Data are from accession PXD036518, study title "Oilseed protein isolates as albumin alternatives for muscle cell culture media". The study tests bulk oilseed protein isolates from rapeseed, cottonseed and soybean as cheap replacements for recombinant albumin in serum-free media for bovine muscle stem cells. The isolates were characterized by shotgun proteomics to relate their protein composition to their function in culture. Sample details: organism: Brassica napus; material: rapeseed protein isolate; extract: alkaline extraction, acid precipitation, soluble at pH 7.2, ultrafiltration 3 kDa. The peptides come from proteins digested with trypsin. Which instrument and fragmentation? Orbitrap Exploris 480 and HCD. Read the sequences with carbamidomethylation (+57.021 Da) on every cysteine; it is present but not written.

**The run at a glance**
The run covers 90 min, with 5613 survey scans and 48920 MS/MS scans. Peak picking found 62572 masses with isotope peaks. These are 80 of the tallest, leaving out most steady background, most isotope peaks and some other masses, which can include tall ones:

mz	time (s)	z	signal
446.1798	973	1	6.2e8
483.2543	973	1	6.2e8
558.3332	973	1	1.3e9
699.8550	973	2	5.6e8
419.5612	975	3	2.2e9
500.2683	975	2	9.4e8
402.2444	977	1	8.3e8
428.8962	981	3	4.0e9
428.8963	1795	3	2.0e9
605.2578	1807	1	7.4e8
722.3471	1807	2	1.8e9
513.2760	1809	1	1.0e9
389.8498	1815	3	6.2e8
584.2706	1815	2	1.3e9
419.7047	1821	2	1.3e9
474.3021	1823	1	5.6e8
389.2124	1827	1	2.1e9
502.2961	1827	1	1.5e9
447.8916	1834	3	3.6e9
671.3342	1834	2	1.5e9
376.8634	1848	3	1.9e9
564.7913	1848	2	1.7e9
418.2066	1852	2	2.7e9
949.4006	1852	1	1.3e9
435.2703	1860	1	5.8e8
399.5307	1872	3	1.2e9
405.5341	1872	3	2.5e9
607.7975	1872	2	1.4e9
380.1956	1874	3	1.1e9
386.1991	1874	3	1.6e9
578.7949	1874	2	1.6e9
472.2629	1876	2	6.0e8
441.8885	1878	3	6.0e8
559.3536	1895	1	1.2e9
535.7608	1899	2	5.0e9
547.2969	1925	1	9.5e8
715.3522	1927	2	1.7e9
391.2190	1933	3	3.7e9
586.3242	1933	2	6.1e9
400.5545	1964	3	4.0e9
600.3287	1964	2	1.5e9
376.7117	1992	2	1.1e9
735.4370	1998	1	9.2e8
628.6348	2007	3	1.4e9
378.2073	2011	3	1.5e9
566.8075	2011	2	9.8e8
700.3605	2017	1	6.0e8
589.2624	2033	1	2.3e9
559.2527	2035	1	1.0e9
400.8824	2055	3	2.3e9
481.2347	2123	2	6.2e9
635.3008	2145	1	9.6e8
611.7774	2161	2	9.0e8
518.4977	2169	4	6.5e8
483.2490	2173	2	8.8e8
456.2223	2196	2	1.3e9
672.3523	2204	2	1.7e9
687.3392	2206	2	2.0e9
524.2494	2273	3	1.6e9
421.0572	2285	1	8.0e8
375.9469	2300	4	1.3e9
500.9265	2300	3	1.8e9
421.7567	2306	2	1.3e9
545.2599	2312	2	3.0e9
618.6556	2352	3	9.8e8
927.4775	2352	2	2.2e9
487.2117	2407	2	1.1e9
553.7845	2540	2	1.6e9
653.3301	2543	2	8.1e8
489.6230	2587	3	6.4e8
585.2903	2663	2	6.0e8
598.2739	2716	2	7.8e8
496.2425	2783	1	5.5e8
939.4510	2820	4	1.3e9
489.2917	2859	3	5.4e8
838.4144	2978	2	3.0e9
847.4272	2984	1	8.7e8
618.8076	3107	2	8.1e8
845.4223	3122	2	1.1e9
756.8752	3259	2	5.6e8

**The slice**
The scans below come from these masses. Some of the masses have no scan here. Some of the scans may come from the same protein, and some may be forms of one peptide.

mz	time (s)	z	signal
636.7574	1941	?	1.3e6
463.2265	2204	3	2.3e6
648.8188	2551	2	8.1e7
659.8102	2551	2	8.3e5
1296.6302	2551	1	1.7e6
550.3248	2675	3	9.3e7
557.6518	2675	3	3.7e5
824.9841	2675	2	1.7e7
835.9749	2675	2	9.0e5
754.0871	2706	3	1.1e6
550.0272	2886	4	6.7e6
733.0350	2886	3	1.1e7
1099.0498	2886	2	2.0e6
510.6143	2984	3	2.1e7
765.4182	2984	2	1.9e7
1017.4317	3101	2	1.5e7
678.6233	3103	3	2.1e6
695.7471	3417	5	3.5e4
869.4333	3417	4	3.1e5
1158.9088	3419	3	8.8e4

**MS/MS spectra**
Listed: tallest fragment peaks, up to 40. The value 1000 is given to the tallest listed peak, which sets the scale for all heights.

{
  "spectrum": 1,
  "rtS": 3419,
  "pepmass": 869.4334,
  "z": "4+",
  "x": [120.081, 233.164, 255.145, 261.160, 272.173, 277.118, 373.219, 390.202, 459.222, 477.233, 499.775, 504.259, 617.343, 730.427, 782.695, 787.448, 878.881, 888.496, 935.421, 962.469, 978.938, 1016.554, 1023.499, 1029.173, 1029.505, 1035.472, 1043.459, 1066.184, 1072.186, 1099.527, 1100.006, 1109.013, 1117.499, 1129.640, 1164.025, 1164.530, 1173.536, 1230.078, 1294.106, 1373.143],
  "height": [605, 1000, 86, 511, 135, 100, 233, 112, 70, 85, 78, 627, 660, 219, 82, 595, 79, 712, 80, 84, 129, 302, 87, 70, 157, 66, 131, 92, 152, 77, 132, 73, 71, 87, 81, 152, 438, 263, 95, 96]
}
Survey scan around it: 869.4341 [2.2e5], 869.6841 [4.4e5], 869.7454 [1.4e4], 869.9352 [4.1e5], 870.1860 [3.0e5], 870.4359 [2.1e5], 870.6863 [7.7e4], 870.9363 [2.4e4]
Sequence: LFESLSSEEQKLWHSHDYEIQTGLLMTPR
Chance of being right: 99%
Assignments: 120.081 is immonium F | 233.164 is a2 | 255.145 is y2-17 | 261.160 is b2 | 272.173 is y2 | 277.118 is int FE | 373.219 is y3 | 390.202 is b3 | 459.222 is b4-18 | 477.233 is b4 | 499.775 is y9-18^2 | 504.259 is y4 | 617.343 is y5 | 730.427 is y6 | 782.695 is b19^3 | 787.448 is y7 | 888.496 is y8 | 962.469 is y24^3 | 1016.554 is y9 | 1029.173 is y26^3 | 1029.505 is y26^3 iso1 | 1072.186 is y27^3 | 1100.006 is b18-18^2 | 1109.013 is b18^2 | 1129.640 is y10 | 1164.530 is b19-18^2 | 1173.536 is b19^2 | 1230.078 is b20^2 | 1294.106 is b21^2 | 1373.143 is b23^2

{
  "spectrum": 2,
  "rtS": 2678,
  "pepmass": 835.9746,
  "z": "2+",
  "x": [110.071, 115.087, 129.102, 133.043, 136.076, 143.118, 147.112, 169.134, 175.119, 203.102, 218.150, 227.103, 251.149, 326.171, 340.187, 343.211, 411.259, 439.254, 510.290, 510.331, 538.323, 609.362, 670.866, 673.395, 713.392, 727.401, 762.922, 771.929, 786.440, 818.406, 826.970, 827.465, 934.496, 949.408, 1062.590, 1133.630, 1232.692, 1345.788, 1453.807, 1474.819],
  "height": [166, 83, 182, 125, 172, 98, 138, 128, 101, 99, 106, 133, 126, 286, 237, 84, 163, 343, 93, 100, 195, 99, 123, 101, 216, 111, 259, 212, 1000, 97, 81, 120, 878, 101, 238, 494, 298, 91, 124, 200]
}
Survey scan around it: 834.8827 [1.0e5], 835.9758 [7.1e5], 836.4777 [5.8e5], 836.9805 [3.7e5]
Sequence: VPELVAKPELQNIAK, carrying a sodium ion in place of a proton (+21.982 Da) at an undetermined site
Chance of being right: 90%
Assignments: 129.102 is y1-18 | 147.112 is y1 | 169.134 is a2 | 218.150 is y2 | 227.103 is int PE | 326.171 is b3 | 340.187 is int PEL | 411.259 is a4 | 439.254 is b4 | 510.290 is int PELVA | 510.331 is a5 | 538.323 is b5 | 609.362 is b6 | 670.866 is b12^2 | 673.395 is y12^2 | 727.401 is b13^2 | 762.922 is b14^2 | 786.440 is y14^2 | 826.970 is parent-18^2 | 827.465 is parent-17^2 | 934.496 is y8 | 1062.590 is y9 | 1133.630 is y10 | 1232.692 is y11 | 1345.788 is y12 | 1453.807 is b13 | 1474.819 is y13

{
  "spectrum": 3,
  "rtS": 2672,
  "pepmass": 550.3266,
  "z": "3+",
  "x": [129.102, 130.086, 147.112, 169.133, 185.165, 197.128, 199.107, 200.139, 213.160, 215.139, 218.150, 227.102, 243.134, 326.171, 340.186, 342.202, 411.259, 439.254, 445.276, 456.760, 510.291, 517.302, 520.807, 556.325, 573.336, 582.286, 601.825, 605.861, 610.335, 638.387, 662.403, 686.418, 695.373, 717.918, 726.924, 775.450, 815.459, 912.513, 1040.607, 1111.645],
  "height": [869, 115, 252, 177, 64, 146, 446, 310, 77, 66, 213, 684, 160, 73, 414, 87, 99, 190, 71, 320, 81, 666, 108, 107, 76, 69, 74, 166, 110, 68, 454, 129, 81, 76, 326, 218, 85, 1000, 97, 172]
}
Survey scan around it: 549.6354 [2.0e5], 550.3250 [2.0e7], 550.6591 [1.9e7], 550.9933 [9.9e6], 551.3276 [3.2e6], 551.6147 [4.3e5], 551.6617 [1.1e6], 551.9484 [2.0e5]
Against scan 2, this peptide measures about 21.98 Da lighter. The peaks in common include scan 2's b3, b4, y1 and y2. Shifted by that mass, divided by the ion's charge: scan 2's y8 to 912.513, y9 to 1040.607, y10 to 1111.645, y12^2 to 662.403, y14^2 to 775.450.
Sequence: VPELVAKPELQNIAK
Chance of being right: 99%
Assignments: 129.102 is y1-18 | 130.086 is y1-17 | 147.112 is y1 | 169.133 is a2 | 185.165 is int LV-28 | 197.128 is b2 | 199.107 is int PE-28 | 200.139 is y2-18 | 213.160 is int LV | 215.139 is int EL-28 | 218.150 is y2 | 227.102 is int PE | 243.134 is int EL | 326.171 is b3 | 340.186 is int PEL | 342.202 is int ELV | 411.259 is a4 | 439.254 is b4 | 445.276 is y4 | 456.760 is y8^2 | 510.291 is int PELVA | 517.302 is y14^3 | 520.807 is y9^2 | 556.325 is y10^2 | 573.336 is y5 | 582.286 is int PELQN | 605.861 is y11^2 | 638.387 is int PELVAK | 662.403 is y12^2 | 686.418 is y6 | 695.373 is int PELQNI | 717.918 is y13-18^2 | 726.924 is y13^2 | 775.450 is y14^2 | 815.459 is y7 | 912.513 is y8 | 1040.607 is y9 | 1111.645 is y10

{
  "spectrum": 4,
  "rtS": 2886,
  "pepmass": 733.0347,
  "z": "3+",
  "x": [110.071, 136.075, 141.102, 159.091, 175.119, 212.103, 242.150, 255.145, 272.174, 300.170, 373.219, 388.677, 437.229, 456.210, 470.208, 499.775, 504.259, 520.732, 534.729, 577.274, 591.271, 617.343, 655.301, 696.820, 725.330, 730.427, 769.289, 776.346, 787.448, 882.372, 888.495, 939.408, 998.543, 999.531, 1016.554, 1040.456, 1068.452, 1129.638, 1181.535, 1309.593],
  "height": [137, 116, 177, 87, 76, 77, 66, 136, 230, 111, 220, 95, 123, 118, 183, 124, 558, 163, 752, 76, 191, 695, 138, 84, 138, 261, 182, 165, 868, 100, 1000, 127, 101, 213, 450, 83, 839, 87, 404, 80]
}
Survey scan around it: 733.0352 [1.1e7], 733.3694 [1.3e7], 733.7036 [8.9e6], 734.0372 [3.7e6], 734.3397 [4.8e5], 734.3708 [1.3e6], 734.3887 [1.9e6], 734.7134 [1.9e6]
Relative to scan 1, the neutral mass is about 1277.62 Da lighter. Recurring here: scan 1's y3, y4, y5, y6, y7, y8, y9 and y10. Moved by the same mass, divided by the ion's charge: scan 1's b18^2 to 470.208 (b7^2 here), b19^2 to 534.729 (b8^2 here), b20^2 to 591.271 (b9^2 here), b21^2 to 655.301 (b10^2 here).
Sequence: LWHSHDYEIQTGLLMTPR
Chance of being right: 99%
Assignments: 110.071 is immonium H | 136.075 is immonium Y | 159.091 is immonium W | 175.119 is y1 | 242.150 is int IQ | 255.145 is y2-17 | 272.174 is y2 | 300.170 is b2 | 373.219 is y3 | 388.677 is b6^2 | 437.229 is b3 | 470.208 is b7^2 | 499.775 is y9-18^2 | 504.259 is y4 | 534.729 is b8^2 | 591.271 is b9^2 | 617.343 is y5 | 655.301 is b10^2 | 696.820 is b11-18^2 | 725.330 is b12-18^2 | 730.427 is y6 | 776.346 is b6 | 787.448 is y7 | 888.495 is y8 | 939.408 is b7 | 998.543 is y9-18 | 999.531 is y9-17 | 1016.554 is y9 | 1040.456 is a8 | 1068.452 is b8 | 1129.638 is y10 | 1181.535 is b9 | 1309.593 is b10

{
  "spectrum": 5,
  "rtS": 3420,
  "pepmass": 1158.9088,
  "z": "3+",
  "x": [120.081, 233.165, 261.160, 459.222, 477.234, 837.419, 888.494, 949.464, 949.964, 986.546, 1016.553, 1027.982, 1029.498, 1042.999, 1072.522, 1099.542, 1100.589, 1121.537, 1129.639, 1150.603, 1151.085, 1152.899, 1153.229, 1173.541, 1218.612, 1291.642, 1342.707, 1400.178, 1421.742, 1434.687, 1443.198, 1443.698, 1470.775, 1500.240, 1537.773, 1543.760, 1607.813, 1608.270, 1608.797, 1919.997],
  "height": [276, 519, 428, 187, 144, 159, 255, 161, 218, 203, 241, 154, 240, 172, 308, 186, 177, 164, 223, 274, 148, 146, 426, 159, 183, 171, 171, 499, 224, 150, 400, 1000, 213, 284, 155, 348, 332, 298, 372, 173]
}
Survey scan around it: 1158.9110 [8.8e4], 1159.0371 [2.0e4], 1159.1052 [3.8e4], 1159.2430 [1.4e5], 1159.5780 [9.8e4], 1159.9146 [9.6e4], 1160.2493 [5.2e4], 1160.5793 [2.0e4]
Same neutral mass as scan 1, at another charge and at about the same time. Recurring here: scan 1's b2, b4, b19^2, y8, y9 and y10.
Sequence: LFESLSSEEQKLWHSHDYEIQTGLLMTPR
Chance of being right: 90%
Assignments: 120.081 is immonium F | 233.165 is a2 | 261.160 is b2 | 459.222 is b4-18 | 477.234 is b4 | 837.419 is y14^2 | 888.494 is y8 | 949.464 is y16^2 | 949.964 is y16^2 iso1 | 1016.553 is y9 | 1129.639 is y10 | 1152.899 is parent-18^3 | 1153.229 is parent-17^3 | 1173.541 is b19^2 | 1218.612 is y20-17^2 | 1291.642 is y21^2 | 1421.742 is y12 | 1434.687 is y24-17^2 | 1443.198 is y24^2 | 1443.698 is y24^2 iso1

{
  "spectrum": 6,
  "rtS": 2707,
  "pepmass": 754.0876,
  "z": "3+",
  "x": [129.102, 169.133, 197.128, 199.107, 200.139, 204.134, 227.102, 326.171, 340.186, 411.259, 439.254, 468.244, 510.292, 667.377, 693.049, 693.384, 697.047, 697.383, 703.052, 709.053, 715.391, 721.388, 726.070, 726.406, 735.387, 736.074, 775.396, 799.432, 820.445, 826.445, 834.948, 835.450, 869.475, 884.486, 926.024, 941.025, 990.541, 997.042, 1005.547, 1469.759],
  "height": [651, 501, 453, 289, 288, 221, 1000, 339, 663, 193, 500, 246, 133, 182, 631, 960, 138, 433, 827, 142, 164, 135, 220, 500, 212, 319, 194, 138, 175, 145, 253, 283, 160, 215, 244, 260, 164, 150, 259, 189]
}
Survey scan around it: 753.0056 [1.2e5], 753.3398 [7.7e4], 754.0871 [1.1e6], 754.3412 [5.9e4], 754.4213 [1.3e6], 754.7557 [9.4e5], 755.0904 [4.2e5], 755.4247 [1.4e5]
Sequence: VPELVAK(hex)PELQNIAKTYGK
Chance of being right: 30%
Also possible: another sequence or form 70%
Assignments: 129.102 is y1-18 | 169.133 is a2 | 197.128 is b2 | 204.134 is y2 | 326.171 is b3 | 340.186 is int PEL | 411.259 is a4 | 439.254 is b4 | 468.244 is y4 | 510.292 is int PELVA | 667.377 is y6 | 826.445 is y13^2

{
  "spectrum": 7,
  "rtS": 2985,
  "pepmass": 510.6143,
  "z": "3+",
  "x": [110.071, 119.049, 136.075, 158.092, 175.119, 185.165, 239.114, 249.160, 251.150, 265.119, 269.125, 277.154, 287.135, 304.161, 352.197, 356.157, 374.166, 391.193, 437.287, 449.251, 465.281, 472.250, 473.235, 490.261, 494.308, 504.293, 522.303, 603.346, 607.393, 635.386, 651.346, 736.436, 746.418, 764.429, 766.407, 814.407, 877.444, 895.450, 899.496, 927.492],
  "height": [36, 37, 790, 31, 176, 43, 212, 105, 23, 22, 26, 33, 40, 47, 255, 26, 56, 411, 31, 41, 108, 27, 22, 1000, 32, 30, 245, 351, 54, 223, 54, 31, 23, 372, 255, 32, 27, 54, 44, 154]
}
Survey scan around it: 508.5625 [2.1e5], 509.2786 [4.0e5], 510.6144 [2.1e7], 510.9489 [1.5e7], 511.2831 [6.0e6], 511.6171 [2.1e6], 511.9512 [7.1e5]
Sequence: THLIGIEYIVSER
Chance of being right: 99%
Assignments: 110.071 is immonium H | 136.075 is immonium Y | 158.092 is y1-17 | 175.119 is y1 | 239.114 is b2 | 249.160 is int YI-28 | 251.150 is int HL | 277.154 is int YI | 287.135 is y2-17 | 304.161 is y2 | 352.197 is b3 | 374.166 is y3-17 | 391.193 is y3 | 437.287 is a4 | 465.281 is b4 | 472.250 is y4-18 | 473.235 is y4-17 | 490.261 is y4 | 494.308 is a5 | 504.293 is b5-18 | 522.303 is b5 | 603.346 is y5 | 607.393 is a6 | 635.386 is b6 | 736.436 is a7 | 746.418 is b7-18 | 764.429 is b7 | 766.407 is y6 | 877.444 is y7-18 | 895.450 is y7 | 899.496 is a8 | 927.492 is b8

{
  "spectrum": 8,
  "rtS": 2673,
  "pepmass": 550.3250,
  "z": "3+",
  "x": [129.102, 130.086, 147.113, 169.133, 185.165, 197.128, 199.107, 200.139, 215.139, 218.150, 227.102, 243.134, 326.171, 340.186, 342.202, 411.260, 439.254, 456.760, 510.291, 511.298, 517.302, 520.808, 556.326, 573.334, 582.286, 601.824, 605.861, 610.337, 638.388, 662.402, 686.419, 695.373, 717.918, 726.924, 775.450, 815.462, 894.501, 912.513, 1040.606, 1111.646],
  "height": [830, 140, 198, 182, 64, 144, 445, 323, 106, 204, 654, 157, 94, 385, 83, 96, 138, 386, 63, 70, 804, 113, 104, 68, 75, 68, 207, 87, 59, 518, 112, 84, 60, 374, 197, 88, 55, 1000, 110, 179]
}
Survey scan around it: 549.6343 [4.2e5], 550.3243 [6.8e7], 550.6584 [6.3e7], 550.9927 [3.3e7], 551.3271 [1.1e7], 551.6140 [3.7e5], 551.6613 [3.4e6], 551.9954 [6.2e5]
The same precursor as scan 3 and at about the same time. The peaks in common include scan 3's y9^2, y10, y10^2, y11^2, y12^2, y13^2, y14^2 and y14^3.
Sequence: VPELVAKPELQNIAK
Chance of being right: 99%
Assignments: 129.102 is y1-18 | 130.086 is y1-17 | 147.113 is y1 | 169.133 is a2 | 197.128 is b2 | 199.107 is int PE-28 | 200.139 is y2-18 | 215.139 is int EL-28 | 218.150 is y2 | 227.102 is int PE | 243.134 is int EL | 326.171 is b3 | 340.186 is int PEL | 342.202 is int ELV | 411.260 is a4 | 439.254 is b4 | 456.760 is y8^2 | 510.291 is int PELVA | 517.302 is y14^3 | 520.808 is y9^2 | 556.326 is y10^2 | 573.334 is y5 | 582.286 is int PELQN | 605.861 is y11^2 | 638.388 is int PELVAK | 662.402 is y12^2 | 686.419 is y6 | 695.373 is int PELQNI | 717.918 is y13-18^2 | 726.924 is y13^2 | 775.450 is y14^2 | 815.462 is y7 | 894.501 is y8-18 | 912.513 is y8 | 1040.606 is y9 | 1111.646 is y10

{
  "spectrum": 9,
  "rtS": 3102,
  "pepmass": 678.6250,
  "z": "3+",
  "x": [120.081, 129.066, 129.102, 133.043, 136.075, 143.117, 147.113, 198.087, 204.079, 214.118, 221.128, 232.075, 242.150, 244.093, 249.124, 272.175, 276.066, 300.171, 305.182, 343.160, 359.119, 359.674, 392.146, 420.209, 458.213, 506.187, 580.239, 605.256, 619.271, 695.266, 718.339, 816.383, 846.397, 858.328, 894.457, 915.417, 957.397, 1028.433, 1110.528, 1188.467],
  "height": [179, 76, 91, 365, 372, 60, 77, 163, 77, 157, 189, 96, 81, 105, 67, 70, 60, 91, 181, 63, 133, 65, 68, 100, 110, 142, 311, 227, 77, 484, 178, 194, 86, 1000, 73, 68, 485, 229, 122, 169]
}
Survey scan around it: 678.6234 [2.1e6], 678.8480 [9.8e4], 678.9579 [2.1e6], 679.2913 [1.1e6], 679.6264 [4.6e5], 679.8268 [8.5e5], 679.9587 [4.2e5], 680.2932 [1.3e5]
Sequence: VNEDFLQCAVYDCDSAK
Chance of being right: 99%
Assignments: 120.081 is immonium F | 129.102 is y1-18 | 133.043 is immonium C(cam) | 136.075 is immonium Y | 147.113 is y1 | 204.079 is int CA-28 | 214.118 is b2 | 232.075 is int CA | 242.150 is int LQ | 244.093 is int NE | 276.066 is int DC | 305.182 is y3 | 343.160 is b3 | 359.119 is int NED | 392.146 is int EDF | 420.209 is y4 | 506.187 is int NEDF | 580.239 is y5 | 605.256 is b5 | 695.266 is y6 | 718.339 is b6 | 846.397 is b7 | 858.328 is y7 | 957.397 is y8 | 1028.433 is y9 | 1188.467 is y10

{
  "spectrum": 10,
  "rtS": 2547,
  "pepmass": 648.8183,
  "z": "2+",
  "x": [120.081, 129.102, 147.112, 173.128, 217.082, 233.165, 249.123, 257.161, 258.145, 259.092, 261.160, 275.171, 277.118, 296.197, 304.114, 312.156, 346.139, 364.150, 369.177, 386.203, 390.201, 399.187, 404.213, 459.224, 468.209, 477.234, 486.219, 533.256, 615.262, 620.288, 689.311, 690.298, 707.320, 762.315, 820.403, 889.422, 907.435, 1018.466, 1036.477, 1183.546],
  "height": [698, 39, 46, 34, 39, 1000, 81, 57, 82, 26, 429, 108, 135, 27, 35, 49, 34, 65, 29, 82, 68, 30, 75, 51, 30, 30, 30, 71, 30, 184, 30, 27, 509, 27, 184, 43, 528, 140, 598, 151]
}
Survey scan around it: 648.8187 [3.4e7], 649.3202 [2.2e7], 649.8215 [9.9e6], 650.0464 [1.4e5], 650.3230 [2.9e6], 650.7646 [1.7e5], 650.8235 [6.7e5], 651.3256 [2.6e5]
Against scan 1, the neutral mass is about 2178.08 Da lighter. Recurring here: scan 1's b2, b3 and b4.
Sequence: LFESLSSEEQK
Chance of being right: 99%
Assignments: 120.081 is immonium F | 129.102 is y1-18 | 147.112 is y1 | 217.082 is int ES | 233.165 is a2 | 249.123 is int FE-28 | 257.161 is y2-18 | 258.145 is y2-17 | 259.092 is int EE | 261.160 is b2 | 275.171 is y2 | 277.118 is int FE | 304.114 is int SSE | 346.139 is int FES-18 | 364.150 is int FES | 386.203 is y3-18 | 390.201 is b3 | 404.213 is y3 | 459.224 is b4-18 | 477.234 is b4 | 533.256 is y4 | 620.288 is y5 | 689.311 is y6-18 | 690.298 is y6-17 | 707.320 is y6 | 820.403 is y7 | 889.422 is y8-18 | 907.435 is y8 | 1018.466 is y9-18 | 1036.477 is y9 | 1183.546 is y10

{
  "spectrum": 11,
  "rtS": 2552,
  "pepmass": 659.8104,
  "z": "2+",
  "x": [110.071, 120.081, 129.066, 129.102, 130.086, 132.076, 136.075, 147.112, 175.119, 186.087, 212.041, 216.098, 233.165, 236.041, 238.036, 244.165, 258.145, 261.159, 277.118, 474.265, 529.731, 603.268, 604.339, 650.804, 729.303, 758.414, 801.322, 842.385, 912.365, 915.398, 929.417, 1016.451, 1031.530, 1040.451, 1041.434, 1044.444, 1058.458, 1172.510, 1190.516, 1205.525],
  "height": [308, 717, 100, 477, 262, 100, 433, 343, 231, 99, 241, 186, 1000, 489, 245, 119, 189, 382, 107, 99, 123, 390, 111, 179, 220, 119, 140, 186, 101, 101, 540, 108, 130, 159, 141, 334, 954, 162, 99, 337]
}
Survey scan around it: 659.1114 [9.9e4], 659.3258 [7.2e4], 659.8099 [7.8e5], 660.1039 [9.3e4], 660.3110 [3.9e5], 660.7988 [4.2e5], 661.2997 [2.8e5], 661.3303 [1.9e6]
Against scan 10, this peptide measures about 21.98 Da heavier. Shared peaks include that scan's b2 and y1. Moved by the same mass: scan 10's y6 to 729.303, y7 to 842.385, y8 to 929.417, y9 to 1058.458, y10 to 1205.525.
Sequence: LFESLSSEEQK with a sodium ion in place of a proton (+21.982 Da) (unlocalised)
Chance of being right: 90%
Assignments: 120.081 is immonium F | 129.102 is y1-18 | 130.086 is y1-17 | 147.112 is y1 | 233.165 is a2 | 258.145 is y2-17 | 261.159 is b2 | 277.118 is int FE | 529.731 is y9^2 | 603.268 is y10^2 | 650.804 is parent-18^2 | 729.303 is y6 | 842.385 is y7 | 915.398 is b8 | 929.417 is y8 | 1016.451 is a9 | 1040.451 is y9-18 | 1041.434 is y9-17 | 1044.444 is b9 | 1058.458 is y9 | 1172.510 is b10 | 1205.525 is y10

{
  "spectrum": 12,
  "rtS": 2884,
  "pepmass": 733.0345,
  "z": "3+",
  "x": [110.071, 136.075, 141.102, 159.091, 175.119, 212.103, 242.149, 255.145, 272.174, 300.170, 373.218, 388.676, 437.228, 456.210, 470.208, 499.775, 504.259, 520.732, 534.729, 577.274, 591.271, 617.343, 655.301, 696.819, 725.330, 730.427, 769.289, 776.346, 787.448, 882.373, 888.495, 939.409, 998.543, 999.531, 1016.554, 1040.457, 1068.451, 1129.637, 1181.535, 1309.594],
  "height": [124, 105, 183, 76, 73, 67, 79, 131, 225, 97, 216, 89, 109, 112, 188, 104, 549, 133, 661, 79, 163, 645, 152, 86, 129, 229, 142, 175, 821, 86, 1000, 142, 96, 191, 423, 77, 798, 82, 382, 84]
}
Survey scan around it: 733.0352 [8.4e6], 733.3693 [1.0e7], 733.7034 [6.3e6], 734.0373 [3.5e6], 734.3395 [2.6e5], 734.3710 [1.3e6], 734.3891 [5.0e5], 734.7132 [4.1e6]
Same precursor as scan 4 and at about the same time. The peaks in common include scan 4's y3, y4, y5, y6, y7, y8, y9 and y10.
Sequence: LWHSHDYEIQTGLLMTPR
Chance of being right: 99%
Assignments: 110.071 is immonium H | 136.075 is immonium Y | 159.091 is immonium W | 175.119 is y1 | 242.149 is int IQ | 255.145 is y2-17 | 272.174 is y2 | 300.170 is b2 | 373.218 is y3 | 388.676 is b6^2 | 437.228 is b3 | 470.208 is b7^2 | 499.775 is y9-18^2 | 504.259 is y4 | 534.729 is b8^2 | 591.271 is b9^2 | 617.343 is y5 | 655.301 is b10^2 | 696.819 is b11-18^2 | 725.330 is b12-18^2 | 730.427 is y6 | 776.346 is b6 | 787.448 is y7 | 888.495 is y8 | 939.409 is b7 | 998.543 is y9-18 | 999.531 is y9-17 | 1016.554 is y9 | 1040.457 is a8 | 1068.451 is b8 | 1129.637 is y10 | 1181.535 is b9 | 1309.594 is b10

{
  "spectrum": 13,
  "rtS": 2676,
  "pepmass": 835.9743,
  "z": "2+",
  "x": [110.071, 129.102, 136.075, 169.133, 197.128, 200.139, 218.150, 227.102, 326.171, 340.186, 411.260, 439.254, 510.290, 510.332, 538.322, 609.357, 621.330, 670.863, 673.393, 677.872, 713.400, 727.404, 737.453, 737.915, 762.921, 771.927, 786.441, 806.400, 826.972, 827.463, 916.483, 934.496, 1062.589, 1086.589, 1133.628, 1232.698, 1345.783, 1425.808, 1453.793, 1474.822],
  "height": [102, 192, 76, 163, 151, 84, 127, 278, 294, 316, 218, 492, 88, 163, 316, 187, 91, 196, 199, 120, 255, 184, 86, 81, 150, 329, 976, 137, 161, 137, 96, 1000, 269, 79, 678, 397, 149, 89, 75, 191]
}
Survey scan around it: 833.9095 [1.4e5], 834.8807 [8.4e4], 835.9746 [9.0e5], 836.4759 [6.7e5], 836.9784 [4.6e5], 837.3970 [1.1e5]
Same precursor as scan 2 and at about the same time. Shared peaks include scan 2's y8, y9, y10, y11, y12, y12^2, y13 and y14^2.
Sequence: VPELVAKPELQNIAK plus a sodium ion in place of a proton (+21.982 Da), site not determined
Chance of being right: 90%
Assignments: 129.102 is y1-18 | 169.133 is a2 | 197.128 is b2 | 200.139 is y2-18 | 218.150 is y2 | 227.102 is int PE | 326.171 is b3 | 340.186 is int PEL | 411.260 is a4 | 439.254 is b4 | 510.290 is int PELVA | 538.322 is b5 | 609.357 is b6 | 670.863 is b12^2 | 673.393 is y12^2 | 727.404 is b13^2 | 737.453 is b7 | 737.915 is y13^2 | 762.921 is b14^2 | 786.441 is y14^2 | 826.972 is parent-18^2 | 827.463 is parent-17^2 | 916.483 is y8-18 | 934.496 is y8 | 1062.589 is y9 | 1133.628 is y10 | 1232.698 is y11 | 1345.783 is y12 | 1425.808 is a13 | 1453.793 is b13 | 1474.822 is y13

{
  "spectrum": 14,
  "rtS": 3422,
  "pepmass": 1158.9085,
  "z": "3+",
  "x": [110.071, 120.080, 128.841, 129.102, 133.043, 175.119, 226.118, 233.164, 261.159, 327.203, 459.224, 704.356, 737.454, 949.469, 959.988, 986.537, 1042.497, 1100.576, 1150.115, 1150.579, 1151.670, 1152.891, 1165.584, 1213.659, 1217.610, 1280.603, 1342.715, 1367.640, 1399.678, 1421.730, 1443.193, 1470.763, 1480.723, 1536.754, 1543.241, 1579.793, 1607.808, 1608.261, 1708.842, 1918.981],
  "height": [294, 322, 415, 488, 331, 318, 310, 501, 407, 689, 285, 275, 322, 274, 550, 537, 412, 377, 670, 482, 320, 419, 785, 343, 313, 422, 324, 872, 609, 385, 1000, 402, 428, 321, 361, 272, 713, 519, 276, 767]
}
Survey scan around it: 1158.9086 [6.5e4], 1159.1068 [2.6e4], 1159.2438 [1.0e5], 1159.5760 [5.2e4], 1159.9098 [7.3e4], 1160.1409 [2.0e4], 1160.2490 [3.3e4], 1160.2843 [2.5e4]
Same precursor as scan 5 and at about the same time. Recurring here: that scan's b2, y12, y16^2 and y24^2.
Sequence: LFESLSSEEQKLWHSHDYEIQTGLLMTPR
Chance of being right: 90%
Assignments: 110.071 is immonium H | 120.080 is immonium F | 175.119 is y1 | 233.164 is a2 | 261.159 is b2 | 459.224 is b4-18 | 949.469 is y16^2 | 1042.497 is y17^2 | 1152.891 is parent-18^3 | 1399.678 is y23^2 | 1421.730 is y12 | 1443.193 is y24^2 | 1536.754 is y13 | 1543.241 is y26^2 | 1607.808 is y27^2

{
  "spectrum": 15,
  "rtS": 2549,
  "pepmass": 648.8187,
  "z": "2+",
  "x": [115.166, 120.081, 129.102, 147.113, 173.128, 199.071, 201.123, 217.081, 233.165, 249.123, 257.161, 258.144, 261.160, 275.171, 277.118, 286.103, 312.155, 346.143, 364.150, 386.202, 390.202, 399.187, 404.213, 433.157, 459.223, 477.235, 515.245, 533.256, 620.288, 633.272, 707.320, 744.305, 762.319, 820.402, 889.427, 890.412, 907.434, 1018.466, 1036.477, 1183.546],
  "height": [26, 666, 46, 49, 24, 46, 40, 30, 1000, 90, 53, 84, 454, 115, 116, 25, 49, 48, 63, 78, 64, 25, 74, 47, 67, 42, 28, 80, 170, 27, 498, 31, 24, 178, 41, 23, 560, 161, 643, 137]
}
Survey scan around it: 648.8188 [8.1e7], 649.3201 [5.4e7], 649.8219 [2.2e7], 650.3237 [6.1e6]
Same precursor as scan 10 and at about the same time. The peaks in common include scan 10's y3, y4, y5, y6, y7, y8, y9 and y10.
Sequence: LFESLSSEEQK
Chance of being right: 99%
Assignments: 120.081 is immonium F | 129.102 is y1-18 | 147.113 is y1 | 173.128 is int SL-28 | 199.071 is int ES-18 | 201.123 is int SL | 217.081 is int ES | 233.165 is a2 | 249.123 is int FE-28 | 257.161 is y2-18 | 258.144 is y2-17 | 261.160 is b2 | 275.171 is y2 | 277.118 is int FE | 364.150 is int FES | 386.202 is y3-18 | 390.202 is b3 | 404.213 is y3 | 433.157 is int SSEE | 459.223 is b4-18 | 477.235 is b4 | 515.245 is y4-18 | 533.256 is y4 | 620.288 is y5 | 707.320 is y6 | 820.402 is y7 | 889.427 is y8-18 | 890.412 is y8-17 | 907.434 is y8 | 1018.466 is y9-18 | 1036.477 is y9 | 1183.546 is y10

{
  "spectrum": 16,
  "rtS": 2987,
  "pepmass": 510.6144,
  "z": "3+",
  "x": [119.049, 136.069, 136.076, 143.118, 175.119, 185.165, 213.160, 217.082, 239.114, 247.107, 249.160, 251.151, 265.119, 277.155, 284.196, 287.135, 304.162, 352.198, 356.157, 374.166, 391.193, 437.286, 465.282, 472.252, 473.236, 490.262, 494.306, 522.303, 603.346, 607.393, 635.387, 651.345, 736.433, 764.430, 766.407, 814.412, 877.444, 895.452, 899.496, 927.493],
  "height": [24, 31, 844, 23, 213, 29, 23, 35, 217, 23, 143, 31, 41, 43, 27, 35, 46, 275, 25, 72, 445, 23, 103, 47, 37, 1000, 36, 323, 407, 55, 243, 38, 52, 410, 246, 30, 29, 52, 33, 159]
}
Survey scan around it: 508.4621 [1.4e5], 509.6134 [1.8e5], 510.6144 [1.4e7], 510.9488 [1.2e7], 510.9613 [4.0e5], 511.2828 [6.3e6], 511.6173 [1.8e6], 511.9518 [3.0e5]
The same precursor as scan 7 and at about the same time. Recurring here: that scan's b8, y1, y2, y3, y4, y5, y6 and y7.
Sequence: THLIGIEYIVSER
Chance of being right: 99%
Assignments: 136.076 is immonium Y | 175.119 is y1 | 185.165 is int IV-28 | 213.160 is int IV | 217.082 is int SE | 239.114 is b2 | 249.160 is int YI-28 | 251.151 is int HL | 277.155 is int YI | 284.196 is int LIG | 287.135 is y2-17 | 304.162 is y2 | 352.198 is b3 | 374.166 is y3-17 | 391.193 is y3 | 437.286 is a4 | 465.282 is b4 | 472.252 is y4-18 | 473.236 is y4-17 | 490.262 is y4 | 494.306 is a5 | 522.303 is b5 | 603.346 is y5 | 607.393 is a6 | 635.387 is b6 | 736.433 is a7 | 764.430 is b7 | 766.407 is y6 | 877.444 is y7-18 | 895.452 is y7 | 899.496 is a8 | 927.493 is b8

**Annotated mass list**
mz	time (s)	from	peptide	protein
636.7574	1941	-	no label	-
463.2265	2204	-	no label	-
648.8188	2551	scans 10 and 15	LFESLSSEEQK	BnaAnng05720D protein (A0A078HPD4)
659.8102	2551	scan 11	LFESLSSEEQK plus a sodium ion in place of a proton (+21.982 Da), site not determined	BnaAnng05720D protein (A0A078HPD4)
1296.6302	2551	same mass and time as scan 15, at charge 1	LFESLSSEEQK	BnaAnng05720D protein (A0A078HPD4)
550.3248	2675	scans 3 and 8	VPELVAKPELQNIAK	BnaAnng05720D protein (A0A078HPD4)
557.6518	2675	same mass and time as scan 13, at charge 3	VPELVAKPELQNIAK with a sodium ion in place of a proton (+21.982 Da) (unlocalised)	BnaAnng05720D protein (A0A078HPD4)
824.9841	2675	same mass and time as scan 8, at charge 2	VPELVAKPELQNIAK	BnaAnng05720D protein (A0A078HPD4)
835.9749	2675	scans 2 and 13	VPELVAKPELQNIAK plus a sodium ion in place of a proton (+21.982 Da), site not determined	BnaAnng05720D protein (A0A078HPD4)
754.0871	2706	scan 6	VPELVAK(hex)PELQNIAKTYGK (only a guess)	BnaAnng05720D protein (A0A078HPD4), if the peptide is right
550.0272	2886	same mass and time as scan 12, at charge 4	LWHSHDYEIQTGLLMTPR	BnaAnng05720D protein (A0A078HPD4)
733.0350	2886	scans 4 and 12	LWHSHDYEIQTGLLMTPR	BnaAnng05720D protein (A0A078HPD4)
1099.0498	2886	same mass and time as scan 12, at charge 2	LWHSHDYEIQTGLLMTPR	BnaAnng05720D protein (A0A078HPD4)
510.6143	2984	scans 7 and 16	THLIGIEYIVSER	BnaAnng05720D protein (A0A078HPD4)
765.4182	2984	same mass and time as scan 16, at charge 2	THLIGIEYIVSER	BnaAnng05720D protein (A0A078HPD4)
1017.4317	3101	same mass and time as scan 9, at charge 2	VNEDFLQCAVYDCDSAK	BnaAnng05720D protein (A0A078HPD4)
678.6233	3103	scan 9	VNEDFLQCAVYDCDSAK	BnaAnng05720D protein (A0A078HPD4)
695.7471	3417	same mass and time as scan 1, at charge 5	LFESLSSEEQKLWHSHDYEIQTGLLMTPR	BnaAnng05720D protein (A0A078HPD4)
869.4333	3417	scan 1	LFESLSSEEQKLWHSHDYEIQTGLLMTPR	BnaAnng05720D protein (A0A078HPD4)
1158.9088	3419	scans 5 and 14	LFESLSSEEQKLWHSHDYEIQTGLLMTPR	BnaAnng05720D protein (A0A078HPD4)

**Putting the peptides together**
- Scans 1, 2, 3, 4, 5, 7, 8, 9, 10, 11, 12, 13, 14, 15 and 16: 6 peptides of BnaAnng05720D protein (BnaAnng05720D, A0A078HPD4). These scans cover residues 75-148 of its 246 residues. Scan 6 may belong here too.